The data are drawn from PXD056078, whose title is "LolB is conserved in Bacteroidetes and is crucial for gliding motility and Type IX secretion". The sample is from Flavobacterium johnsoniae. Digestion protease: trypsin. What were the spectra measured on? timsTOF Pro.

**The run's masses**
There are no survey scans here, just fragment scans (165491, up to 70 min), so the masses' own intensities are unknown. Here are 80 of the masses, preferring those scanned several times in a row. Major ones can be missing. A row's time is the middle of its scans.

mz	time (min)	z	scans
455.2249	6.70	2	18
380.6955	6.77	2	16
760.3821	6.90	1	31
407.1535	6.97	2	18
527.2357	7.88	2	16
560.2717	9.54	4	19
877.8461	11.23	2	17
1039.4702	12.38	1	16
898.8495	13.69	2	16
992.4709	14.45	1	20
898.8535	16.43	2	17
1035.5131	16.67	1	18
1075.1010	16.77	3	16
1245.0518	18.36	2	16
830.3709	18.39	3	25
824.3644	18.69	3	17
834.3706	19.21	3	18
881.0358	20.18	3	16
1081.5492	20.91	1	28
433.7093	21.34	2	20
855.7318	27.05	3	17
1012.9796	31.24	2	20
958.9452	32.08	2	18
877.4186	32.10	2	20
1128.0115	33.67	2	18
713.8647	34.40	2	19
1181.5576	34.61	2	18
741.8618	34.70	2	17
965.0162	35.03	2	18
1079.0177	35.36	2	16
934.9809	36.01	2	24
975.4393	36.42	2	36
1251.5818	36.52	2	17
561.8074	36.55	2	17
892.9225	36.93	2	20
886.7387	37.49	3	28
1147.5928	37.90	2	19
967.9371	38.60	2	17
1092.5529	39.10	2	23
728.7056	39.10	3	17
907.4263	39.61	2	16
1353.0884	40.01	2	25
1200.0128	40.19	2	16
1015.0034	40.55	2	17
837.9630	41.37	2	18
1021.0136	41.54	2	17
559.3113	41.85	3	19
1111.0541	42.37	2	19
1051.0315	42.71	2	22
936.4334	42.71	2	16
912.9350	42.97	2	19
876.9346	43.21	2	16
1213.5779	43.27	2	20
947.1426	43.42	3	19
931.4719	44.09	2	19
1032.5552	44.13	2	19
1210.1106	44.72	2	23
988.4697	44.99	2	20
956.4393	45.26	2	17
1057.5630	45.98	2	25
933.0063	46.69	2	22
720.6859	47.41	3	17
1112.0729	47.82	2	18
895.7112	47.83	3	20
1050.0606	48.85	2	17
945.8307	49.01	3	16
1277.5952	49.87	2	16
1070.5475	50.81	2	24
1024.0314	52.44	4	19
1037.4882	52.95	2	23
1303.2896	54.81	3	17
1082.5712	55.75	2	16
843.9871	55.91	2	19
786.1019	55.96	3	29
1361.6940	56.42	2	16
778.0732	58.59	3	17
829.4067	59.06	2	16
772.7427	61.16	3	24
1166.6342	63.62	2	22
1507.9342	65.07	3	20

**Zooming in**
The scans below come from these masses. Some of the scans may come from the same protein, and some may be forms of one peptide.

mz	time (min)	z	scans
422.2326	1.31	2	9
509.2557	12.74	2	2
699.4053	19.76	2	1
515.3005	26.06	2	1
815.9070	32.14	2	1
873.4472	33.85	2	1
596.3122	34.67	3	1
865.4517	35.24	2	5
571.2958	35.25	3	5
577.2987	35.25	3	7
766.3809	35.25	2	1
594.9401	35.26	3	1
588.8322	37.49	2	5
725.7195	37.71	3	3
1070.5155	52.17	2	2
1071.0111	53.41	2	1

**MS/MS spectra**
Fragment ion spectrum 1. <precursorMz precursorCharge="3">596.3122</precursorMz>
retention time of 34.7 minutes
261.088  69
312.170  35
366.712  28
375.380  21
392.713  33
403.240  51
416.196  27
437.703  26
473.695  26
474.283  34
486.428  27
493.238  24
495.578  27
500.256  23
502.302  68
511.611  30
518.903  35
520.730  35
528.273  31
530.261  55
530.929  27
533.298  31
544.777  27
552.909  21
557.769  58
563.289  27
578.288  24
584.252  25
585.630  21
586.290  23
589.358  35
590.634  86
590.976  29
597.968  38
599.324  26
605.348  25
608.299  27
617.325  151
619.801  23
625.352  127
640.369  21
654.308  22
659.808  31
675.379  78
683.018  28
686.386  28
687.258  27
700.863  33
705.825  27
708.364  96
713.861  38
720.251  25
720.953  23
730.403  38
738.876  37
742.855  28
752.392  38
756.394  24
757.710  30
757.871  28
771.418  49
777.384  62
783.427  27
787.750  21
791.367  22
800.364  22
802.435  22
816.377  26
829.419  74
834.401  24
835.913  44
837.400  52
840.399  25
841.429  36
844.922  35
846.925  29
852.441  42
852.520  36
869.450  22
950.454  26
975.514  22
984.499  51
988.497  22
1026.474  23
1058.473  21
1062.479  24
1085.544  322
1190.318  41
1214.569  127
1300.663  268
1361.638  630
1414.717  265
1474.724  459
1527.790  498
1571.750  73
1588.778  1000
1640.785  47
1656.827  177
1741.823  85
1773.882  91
Matched peaks: 530.261 y14+++ | 533.298 y5 | 590.634 precursor-NH3+++ | 675.379 y7 | 835.913 y15-NH3++ | 852.441 y8-NH3 | 869.450 y8 | 984.499 y9 | 1214.569 y11 | 1361.638 y12 | 1474.724 y13 | 1571.750 y14-NH3 | 1588.778 y14
Ranked matches:
1) VVNLFTEDH[+57.0215]AALTGSR, probable
From: TonB-dependent receptor, plug (Fjoh_0928, A5FLE9)

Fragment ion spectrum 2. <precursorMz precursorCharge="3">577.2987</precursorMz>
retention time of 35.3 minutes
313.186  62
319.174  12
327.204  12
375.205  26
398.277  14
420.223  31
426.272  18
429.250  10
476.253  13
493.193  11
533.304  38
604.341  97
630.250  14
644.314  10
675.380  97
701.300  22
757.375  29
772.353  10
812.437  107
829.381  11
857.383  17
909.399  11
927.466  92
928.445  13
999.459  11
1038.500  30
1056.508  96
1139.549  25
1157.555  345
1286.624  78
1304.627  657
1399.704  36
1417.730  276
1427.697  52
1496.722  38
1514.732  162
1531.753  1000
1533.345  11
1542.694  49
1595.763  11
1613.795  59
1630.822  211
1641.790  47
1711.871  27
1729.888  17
Relative to scan 1, this peptide measures about 57.04 Da lighter. Shared peaks include scan 1's y5 and y7. Moved by the same mass: that scan's y9 to 927.466, y14 to 1531.753.
Matched peaks: 313.186 b3 | 319.174 y3 | 327.204 VNL internal | 375.205 NLF internal | 398.277 a4 | 420.223 y4 | 426.272 b4 | 476.253 NLFT internal | 493.193 FTED internal | 533.304 y5 | 604.341 y6 | 675.380 y7 | 757.375 y14-H2O++ | 812.437 y8 | 927.466 y9 | 1038.500 b9-NH3 | 1056.508 y10 | 1139.549 y11-H2O | 1157.555 y11 | 1286.624 y12-H2O | 1304.627 y12 | 1399.704 y13-H2O | 1514.732 y14-NH3 | 1531.753 y14 | 1613.795 y15-NH3 | 1630.822 y15 | 1729.888 precursor
Ranked matches:
1) VVNLFTEDHAALTGSR, confident
From: TonB-dependent receptor, plug (Fjoh_0928, A5FLE9)

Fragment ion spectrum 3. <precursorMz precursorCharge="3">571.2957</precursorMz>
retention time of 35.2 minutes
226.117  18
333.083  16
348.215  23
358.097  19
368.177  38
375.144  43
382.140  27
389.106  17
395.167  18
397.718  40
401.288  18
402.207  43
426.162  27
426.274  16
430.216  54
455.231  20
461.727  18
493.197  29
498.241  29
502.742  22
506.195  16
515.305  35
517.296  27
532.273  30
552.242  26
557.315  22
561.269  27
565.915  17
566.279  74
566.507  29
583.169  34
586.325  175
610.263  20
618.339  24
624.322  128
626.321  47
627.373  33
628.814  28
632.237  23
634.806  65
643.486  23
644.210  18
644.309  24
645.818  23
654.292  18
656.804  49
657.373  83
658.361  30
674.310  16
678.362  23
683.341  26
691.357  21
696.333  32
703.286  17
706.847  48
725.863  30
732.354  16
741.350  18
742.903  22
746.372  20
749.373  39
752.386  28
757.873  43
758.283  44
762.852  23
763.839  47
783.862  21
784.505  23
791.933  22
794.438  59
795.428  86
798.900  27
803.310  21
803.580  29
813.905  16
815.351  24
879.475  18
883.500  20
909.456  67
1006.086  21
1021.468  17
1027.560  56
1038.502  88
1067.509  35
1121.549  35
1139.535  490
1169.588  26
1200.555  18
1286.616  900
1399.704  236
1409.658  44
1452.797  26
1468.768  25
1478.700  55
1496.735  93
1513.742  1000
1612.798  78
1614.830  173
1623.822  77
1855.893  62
Matched peaks: 395.167 DHAA internal | 397.718 y8++ | 402.207 y4 | 426.274 b4 | 455.231 y9++ | 493.197 FTED internal | 561.269 y11-H2O++ | 586.325 y6 | 634.806 y12-H2O++ | 657.373 y7 | 691.357 y13-H2O++ | 725.863 b14++ | 794.438 y8 | 909.456 y9 | 1021.468 y10-NH3 | 1038.502 y10 | 1121.549 y11-H2O | 1139.535 y11 | 1286.616 y12 | 1399.704 y13 | 1496.735 y14-NH3 | 1513.742 y14 | 1612.798 y15
Ranked matches:
1) VVNLFTEDHAALT[-18.0106]GSR, possible
2) VVNLFTEDHAALTGS[-18.0106]R, unlikely
From: TonB-dependent receptor, plug (Fjoh_0928, A5FLE9)

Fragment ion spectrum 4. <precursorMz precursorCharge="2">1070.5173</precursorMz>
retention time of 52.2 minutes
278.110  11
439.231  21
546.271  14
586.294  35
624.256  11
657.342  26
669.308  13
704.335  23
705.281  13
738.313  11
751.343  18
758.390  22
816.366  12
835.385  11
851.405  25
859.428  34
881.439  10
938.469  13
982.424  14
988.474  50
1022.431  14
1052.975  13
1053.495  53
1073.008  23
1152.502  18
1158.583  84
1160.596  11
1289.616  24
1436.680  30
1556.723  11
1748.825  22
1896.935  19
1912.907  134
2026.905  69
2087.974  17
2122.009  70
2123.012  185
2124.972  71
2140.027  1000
Matched peaks: 439.231 y3 | 546.271 b5 | 586.294 y4 | 657.342 y5 | 704.335 b7 | 758.390 y6 | 851.405 b8 | 859.428 y7 | 988.474 y8 | 1022.431 b10-NH3 | 1158.583 y10 | 1289.616 y11 | 1436.680 y12 | 1748.825 y16-NH3 | 1912.907 y17 | 2026.905 y18 | 2140.027 precursor
Ranked matches:
1) INFGNGTFMGIETTAFYTR, confident
From: TonB-dependent receptor, plug (Fjoh_0928, A5FLE9)

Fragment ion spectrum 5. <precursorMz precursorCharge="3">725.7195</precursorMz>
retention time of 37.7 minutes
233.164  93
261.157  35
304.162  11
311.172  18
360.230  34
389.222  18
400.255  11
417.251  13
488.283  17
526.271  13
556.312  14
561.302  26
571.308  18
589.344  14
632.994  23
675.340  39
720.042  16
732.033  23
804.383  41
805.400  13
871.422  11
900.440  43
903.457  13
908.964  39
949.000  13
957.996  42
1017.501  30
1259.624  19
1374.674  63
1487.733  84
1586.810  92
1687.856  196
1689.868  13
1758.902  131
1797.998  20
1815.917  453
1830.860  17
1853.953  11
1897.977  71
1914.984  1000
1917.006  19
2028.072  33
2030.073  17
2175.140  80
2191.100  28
Matched peaks: 233.164 a2 | 261.157 b2 | 304.162 y2 | 360.230 b3 | 417.251 b4 | 488.283 b5 | 561.302 y5 | 571.308 b11-NH3++ | 589.344 b6 | 675.340 y6 | 720.042 precursor-NH3+++ | 804.383 y7 | 871.422 y16-NH3++ | 903.457 y8 | 949.000 y18-H2O++ | 957.996 y18++ | 1017.501 y9 | 1259.624 y11 | 1374.674 y12 | 1487.733 y13 | 1586.810 y14 | 1687.856 y15 | 1758.902 y16 | 1815.917 y17 | 1853.953 b18-H2O | 1897.977 y18-NH3 | 1914.984 y18 | 2028.072 y19 | 2175.140 precursor
Ranked matches:
1) FIVGATVLDNKNVENGISER, confident
From: TonB-dependent receptor, plug (Fjoh_0928, A5FLE9)

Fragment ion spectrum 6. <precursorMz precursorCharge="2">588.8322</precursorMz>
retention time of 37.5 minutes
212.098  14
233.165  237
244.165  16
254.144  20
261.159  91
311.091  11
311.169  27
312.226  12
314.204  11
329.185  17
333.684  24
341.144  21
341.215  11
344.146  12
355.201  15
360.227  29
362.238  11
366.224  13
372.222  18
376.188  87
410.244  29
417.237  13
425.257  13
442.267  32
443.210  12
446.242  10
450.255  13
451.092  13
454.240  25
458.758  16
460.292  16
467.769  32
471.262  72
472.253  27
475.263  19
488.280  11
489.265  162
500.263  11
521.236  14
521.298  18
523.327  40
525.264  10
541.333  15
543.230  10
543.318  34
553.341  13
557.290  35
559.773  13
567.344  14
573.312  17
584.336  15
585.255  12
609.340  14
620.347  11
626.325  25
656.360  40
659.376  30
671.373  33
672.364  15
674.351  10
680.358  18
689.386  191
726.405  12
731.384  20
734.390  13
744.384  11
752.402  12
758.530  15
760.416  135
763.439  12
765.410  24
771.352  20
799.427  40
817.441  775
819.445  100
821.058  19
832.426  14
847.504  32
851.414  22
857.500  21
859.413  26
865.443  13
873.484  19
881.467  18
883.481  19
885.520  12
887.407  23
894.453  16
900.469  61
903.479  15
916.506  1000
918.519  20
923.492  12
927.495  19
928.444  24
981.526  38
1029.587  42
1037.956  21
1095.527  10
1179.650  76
Compared with scan 5, this peptide measures about 998.49 Da lighter. Shared peaks include that scan's b2, b3 and b5. Shifted by that mass, divided by the ion's charge: scan 5's y12 to 376.188 (y3 here), y16 to 760.416 (y7 here), y17 to 817.441 (y8 here), y18++ to 458.758 (y9++ here), y19 to 1029.587 (y10 here).
Matched peaks: 233.165 a2 | 261.159 b2 | 314.204 TVL internal | 341.215 IVGA internal | 360.227 b3 | 376.188 y3 | 458.758 y9++ | 460.292 a5 | 471.262 y4-H2O | 488.280 b5 | 489.265 y4 | 671.373 y6-H2O | 672.364 y6-NH3 | 689.386 y6 | 760.416 y7 | 799.427 y8-H2O | 817.441 y8 | 916.506 b9 | 1029.587 y10
Ranked matches:
1) FIVGATVLDNK, confident
From: TonB-dependent receptor, plug (Fjoh_0928, A5FLE9)

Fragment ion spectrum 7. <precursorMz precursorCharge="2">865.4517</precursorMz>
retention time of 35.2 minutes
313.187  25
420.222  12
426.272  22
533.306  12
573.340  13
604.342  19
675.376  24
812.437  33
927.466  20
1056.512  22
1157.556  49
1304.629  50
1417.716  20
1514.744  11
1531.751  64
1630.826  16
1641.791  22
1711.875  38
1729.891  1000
The same neutral mass as scan 2, in a different charge state and at about the same time. Shared peaks include scan 2's y7, y8, y9, y10, y11, y12, y14 and y15.
Matched peaks: 313.187 b3 | 420.222 y4 | 426.272 b4 | 533.306 y5 | 573.340 b5 | 604.342 y6 | 675.376 y7 | 812.437 y8 | 927.466 y9 | 1056.512 y10 | 1157.556 y11 | 1304.629 y12 | 1417.716 y13 | 1514.744 y14-NH3 | 1531.751 y14 | 1630.826 y15 | 1729.891 precursor
Ranked matches:
1) VVNLFTEDHAALTGSR, confident
From: TonB-dependent receptor, plug (Fjoh_0928, A5FLE9)

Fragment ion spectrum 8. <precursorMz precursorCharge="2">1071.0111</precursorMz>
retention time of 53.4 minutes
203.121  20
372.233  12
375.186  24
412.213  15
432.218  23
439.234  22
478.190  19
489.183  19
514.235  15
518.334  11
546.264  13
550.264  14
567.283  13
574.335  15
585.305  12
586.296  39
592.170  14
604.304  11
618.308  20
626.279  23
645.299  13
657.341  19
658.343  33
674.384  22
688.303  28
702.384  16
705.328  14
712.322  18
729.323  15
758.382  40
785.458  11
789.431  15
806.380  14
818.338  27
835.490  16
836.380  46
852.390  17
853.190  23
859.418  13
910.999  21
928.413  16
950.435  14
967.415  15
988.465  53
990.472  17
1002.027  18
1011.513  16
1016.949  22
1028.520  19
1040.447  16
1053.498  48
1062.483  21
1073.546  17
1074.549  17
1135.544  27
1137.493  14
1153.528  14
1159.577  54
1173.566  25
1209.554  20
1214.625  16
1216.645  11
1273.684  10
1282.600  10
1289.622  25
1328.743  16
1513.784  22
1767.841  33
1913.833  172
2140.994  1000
Relative to scan 4, the neutral mass is about 0.99 Da heavier. Shared peaks include that scan's y3, y4, y5, y6, y7, y8 and y11. Shifted by that mass: that scan's b7 to 705.328, b8 to 852.390.
Matched peaks: 432.218 b4 | 439.234 y3 | 586.296 y4 | 657.341 y5 | 688.303 b7-NH3 | 705.328 b7 | 758.382 y6 | 852.390 b8 | 859.418 y7 | 988.465 y8 | 1040.447 b10 | 1062.483 precursor-NH3++ | 1135.544 b11-H2O | 1153.528 b11 | 1282.600 b12 | 1289.622 y11 | 2140.994 precursor
Ranked matches:
1) INFGN[+0.9840]GTFMGIETTAFYTR, possible
From: TonB-dependent receptor, plug (Fjoh_0928, A5FLE9), if the peptide is right

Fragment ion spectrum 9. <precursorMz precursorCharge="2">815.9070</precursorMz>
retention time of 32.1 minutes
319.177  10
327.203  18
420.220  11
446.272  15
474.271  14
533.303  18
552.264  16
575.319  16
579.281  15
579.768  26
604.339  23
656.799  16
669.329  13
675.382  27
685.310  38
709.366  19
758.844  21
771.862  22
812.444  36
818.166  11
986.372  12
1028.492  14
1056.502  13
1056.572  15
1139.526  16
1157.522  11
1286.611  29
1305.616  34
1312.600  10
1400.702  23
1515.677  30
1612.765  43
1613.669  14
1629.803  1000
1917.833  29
Against scan 2, the neutral mass is about 99.07 Da lighter. Shared peaks include that scan's y3, y4, y5, y6, y7, y8 and y10. Shifted by that mass: scan 2's b4 to 327.203 (b3 here).
Matched peaks: 319.177 y3 | 327.203 b3 | 420.220 y4 | 474.271 b4 | 533.303 y5 | 575.319 b5 | 579.281 y11++ | 604.339 y6 | 675.382 y7 | 709.366 y13++ | 812.444 y8 | 1056.502 y10 | 1139.526 y11-H2O | 1286.611 y12-H2O | 1400.702 y13-NH3
Ranked matches:
1) VNLFTEDHAALTGSR, confident
From: TonB-dependent receptor, plug (Fjoh_0928, A5FLE9)

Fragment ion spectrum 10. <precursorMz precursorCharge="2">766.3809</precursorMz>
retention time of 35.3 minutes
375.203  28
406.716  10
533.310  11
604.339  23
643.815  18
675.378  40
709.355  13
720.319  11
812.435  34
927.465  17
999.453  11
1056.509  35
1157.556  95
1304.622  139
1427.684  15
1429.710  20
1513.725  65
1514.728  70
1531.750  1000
Compared with scan 9, the neutral mass is about 99.05 Da lighter. The peaks in common include that scan's y5, y6, y7, y8, y10 and y13++.
Matched peaks: 375.203 b3 | 406.716 y8++ | 533.310 y5 | 604.339 y6 | 643.815 y12-H2O++ | 675.378 y7 | 709.355 y13++ | 720.319 b6 | 812.435 y8 | 927.465 y9 | 999.453 b9 | 1056.509 y10 | 1157.556 y11 | 1304.622 y12 | 1531.750 precursor
Ranked matches:
1) NLFTEDHAALTGSR, confident
From: TonB-dependent receptor, plug (Fjoh_0928, A5FLE9)

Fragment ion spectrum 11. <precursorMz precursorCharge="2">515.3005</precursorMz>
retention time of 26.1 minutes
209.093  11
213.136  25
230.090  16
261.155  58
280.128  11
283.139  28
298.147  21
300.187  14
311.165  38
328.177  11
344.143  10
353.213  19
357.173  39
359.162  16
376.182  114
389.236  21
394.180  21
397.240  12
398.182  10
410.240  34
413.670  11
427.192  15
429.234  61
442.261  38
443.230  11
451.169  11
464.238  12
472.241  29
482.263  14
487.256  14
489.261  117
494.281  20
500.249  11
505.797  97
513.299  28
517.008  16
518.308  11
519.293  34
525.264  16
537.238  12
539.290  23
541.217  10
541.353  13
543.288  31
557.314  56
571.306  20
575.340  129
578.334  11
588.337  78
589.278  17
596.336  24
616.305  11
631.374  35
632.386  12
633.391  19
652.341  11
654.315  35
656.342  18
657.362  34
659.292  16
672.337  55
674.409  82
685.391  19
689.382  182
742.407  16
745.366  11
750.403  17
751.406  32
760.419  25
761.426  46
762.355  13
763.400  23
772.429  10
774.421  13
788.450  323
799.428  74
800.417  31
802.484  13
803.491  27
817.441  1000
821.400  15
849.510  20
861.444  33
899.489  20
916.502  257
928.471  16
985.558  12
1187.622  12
Relative to scan 6, this peptide measures about 147.06 Da lighter. The peaks in common include that scan's y3, y4, y6, y7 and y8.
Matched peaks: 261.155 y2 | 376.182 y3 | 429.234 TVLD internal | 442.261 b5 | 472.241 y4-NH3 | 489.261 y4 | 571.306 y5-NH3 | 588.337 y5 | 689.382 y6 | 742.407 y7-H2O | 760.419 y7 | 799.428 y8-H2O | 800.417 y8-NH3 | 817.441 y8 | 899.489 y9-NH3 | 916.502 y9
Ranked matches:
1) IVGATVLDNK, confident
From: TonB-dependent receptor, plug (Fjoh_0928, A5FLE9)

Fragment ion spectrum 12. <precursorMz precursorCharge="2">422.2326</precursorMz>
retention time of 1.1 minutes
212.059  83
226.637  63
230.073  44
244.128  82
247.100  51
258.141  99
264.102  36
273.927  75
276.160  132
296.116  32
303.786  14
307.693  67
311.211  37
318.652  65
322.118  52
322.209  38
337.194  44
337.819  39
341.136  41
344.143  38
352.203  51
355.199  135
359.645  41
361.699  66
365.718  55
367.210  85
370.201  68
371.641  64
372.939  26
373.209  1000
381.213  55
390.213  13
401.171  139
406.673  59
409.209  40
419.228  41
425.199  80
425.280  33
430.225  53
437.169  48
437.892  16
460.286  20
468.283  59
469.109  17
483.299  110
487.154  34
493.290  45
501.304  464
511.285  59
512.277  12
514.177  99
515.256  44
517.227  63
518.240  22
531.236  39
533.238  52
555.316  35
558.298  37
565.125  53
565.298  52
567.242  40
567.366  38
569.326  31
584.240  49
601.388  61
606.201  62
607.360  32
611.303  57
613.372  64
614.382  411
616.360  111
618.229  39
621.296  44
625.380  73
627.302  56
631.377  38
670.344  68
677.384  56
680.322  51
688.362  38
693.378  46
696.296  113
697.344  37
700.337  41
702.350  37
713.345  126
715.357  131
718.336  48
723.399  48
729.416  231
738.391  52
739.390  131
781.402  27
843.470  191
Matched peaks: 230.073 b2 | 258.141 y2-H2O | 276.160 y2 | 307.693 y5++ | 355.199 y3-H2O | 373.209 y3 | 468.283 LKPE internal | 483.299 y4-H2O | 501.304 y4 | 614.382 y5 | 680.322 b6-NH3 | 697.344 b6 | 729.416 y6
Ranked matches:
1) NDLKPEK, confident
From: TonB-dependent receptor, plug (Fjoh_0928, A5FLE9)

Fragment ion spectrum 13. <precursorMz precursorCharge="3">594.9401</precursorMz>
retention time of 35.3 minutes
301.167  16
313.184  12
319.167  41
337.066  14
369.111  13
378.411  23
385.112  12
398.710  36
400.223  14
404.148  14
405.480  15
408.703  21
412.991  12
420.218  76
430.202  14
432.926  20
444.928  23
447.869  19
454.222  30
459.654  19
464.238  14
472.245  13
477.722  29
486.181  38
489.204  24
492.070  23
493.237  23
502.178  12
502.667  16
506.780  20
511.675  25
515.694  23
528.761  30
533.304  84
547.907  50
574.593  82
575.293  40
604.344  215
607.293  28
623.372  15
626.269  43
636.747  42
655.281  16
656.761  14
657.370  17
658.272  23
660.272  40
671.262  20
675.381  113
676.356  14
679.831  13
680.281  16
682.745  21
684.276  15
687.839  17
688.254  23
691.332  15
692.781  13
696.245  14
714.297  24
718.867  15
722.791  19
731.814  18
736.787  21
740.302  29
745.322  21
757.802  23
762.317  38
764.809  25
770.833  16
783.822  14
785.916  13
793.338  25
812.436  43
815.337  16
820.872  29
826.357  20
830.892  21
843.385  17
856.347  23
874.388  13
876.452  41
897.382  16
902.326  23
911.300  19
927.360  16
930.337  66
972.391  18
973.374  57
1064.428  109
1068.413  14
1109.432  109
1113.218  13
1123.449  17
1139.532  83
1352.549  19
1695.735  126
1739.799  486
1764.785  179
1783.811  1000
Against scan 7, this peptide measures about 52.91 Da heavier. Shared peaks include scan 7's b3, y4, y5, y6, y7 and y8. Shifted by that mass: scan 7's y10 to 1109.432.
Matched peaks: 301.167 y3-H2O | 313.184 b3 | 319.167 y3 | 420.218 y4 | 464.238 y9++ | 533.304 y5 | 604.344 y6 | 657.370 b6-NH3 | 675.381 y7 | 783.822 y14-H2O++ | 812.436 y8 | 856.347 b7 | 1109.432 y10
Ranked matches:
1) VVNLFTEDHAALTGSR plus an iron(III) ion in place of three protons (+52.911 Da), site not determined, probable
From: TonB-dependent receptor, plug (Fjoh_0928, A5FLE9)

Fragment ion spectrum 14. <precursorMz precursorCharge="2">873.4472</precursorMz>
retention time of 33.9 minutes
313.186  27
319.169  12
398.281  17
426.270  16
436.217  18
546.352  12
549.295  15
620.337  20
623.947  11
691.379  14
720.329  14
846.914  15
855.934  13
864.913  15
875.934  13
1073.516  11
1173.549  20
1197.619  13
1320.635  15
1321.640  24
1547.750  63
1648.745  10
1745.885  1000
Matched peaks: no assignments
Ranked matches: unassigned

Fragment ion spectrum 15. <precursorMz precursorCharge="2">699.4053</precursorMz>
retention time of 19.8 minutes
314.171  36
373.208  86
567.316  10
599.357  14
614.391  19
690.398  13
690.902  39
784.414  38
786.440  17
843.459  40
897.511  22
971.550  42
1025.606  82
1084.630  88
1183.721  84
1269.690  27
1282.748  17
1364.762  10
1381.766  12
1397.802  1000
Against scan 12, this peptide measures about 554.35 Da heavier. Shared peaks include that scan's y3 and y5. Moved by the same mass: that scan's b2 to 784.414 (b7 here).
Matched peaks: 314.171 b3 | 373.208 y3 | 614.391 y5 | 690.398 precursor-H2O++ | 690.902 precursor-NH3++ | 784.414 b7 | 843.459 y7 | 897.511 b8 | 971.550 y8 | 1025.606 b9 | 1084.630 y9 | 1183.721 y10 | 1282.748 y11 | 1397.802 precursor
Ranked matches:
1) DVVIKNDLKPEK, confident
From: TonB-dependent receptor, plug (Fjoh_0928, A5FLE9)

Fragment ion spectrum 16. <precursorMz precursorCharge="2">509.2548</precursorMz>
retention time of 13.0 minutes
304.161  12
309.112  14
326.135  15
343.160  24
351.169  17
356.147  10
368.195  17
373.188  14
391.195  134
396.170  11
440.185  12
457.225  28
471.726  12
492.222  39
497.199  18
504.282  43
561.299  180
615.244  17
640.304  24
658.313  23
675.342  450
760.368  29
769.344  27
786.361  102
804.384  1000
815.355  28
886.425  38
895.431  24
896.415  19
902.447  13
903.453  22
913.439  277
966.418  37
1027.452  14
Compared with scan 5, the neutral mass is about 1157.64 Da lighter. Shared peaks include that scan's y2, y5, y6, y7 and y8.
Matched peaks: 304.161 y2 | 326.135 b3-NH3 | 343.160 b3 | 391.195 y3 | 497.199 b5-NH3 | 504.282 y4 | 561.299 y5 | 658.313 y6-NH3 | 675.342 y6 | 804.384 y7 | 886.425 y8-NH3 | 903.453 y8
Ranked matches:
1) NVENGISER, confident
From: TonB-dependent receptor, plug (Fjoh_0928, A5FLE9)

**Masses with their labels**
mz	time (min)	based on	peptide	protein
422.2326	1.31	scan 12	NDLKPEK	TonB-dependent receptor, plug (A5FLE9)
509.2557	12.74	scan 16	NVENGISER	TonB-dependent receptor, plug (A5FLE9)
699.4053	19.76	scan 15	DVVIKNDLKPEK	TonB-dependent receptor, plug (A5FLE9)
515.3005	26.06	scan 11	IVGATVLDNK	TonB-dependent receptor, plug (A5FLE9)
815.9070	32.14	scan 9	VNLFTEDHAALTGSR	TonB-dependent receptor, plug (A5FLE9)
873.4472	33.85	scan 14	unlabelled	-
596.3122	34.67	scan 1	VVNLFTEDH[+57.0215]AALTGSR	TonB-dependent receptor, plug (A5FLE9)
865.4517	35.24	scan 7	VVNLFTEDHAALTGSR	TonB-dependent receptor, plug (A5FLE9)
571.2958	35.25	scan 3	VVNLFTEDHAALT[-18.0106]GSR (site uncertain)	TonB-dependent receptor, plug (A5FLE9)
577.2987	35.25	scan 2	VVNLFTEDHAALTGSR	TonB-dependent receptor, plug (A5FLE9)
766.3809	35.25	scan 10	NLFTEDHAALTGSR	TonB-dependent receptor, plug (A5FLE9)
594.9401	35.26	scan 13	VVNLFTEDHAALTGSR with an iron(III) ion in place of three protons (+52.911 Da) (unlocalised)	TonB-dependent receptor, plug (A5FLE9)
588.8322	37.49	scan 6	FIVGATVLDNK	TonB-dependent receptor, plug (A5FLE9)
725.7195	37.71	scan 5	FIVGATVLDNKNVENGISER	TonB-dependent receptor, plug (A5FLE9)
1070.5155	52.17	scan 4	INFGNGTFMGIETTAFYTR	TonB-dependent receptor, plug (A5FLE9)
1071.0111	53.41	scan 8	INFGN[+0.9840]GTFMGIETTAFYTR (uncertain)	TonB-dependent receptor, plug (A5FLE9), if the peptide is right

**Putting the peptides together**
- Scans 1, 2, 3, 4, 5, 6, 7, 9, 10, 11, 12, 13, 15 and 16: 10 peptides of TonB-dependent receptor, plug (Fjoh_0928, A5FLE9). These scans cover residues 487-514, 526-544 and 588-607 of its 750 residues. Scan 8 may belong here too.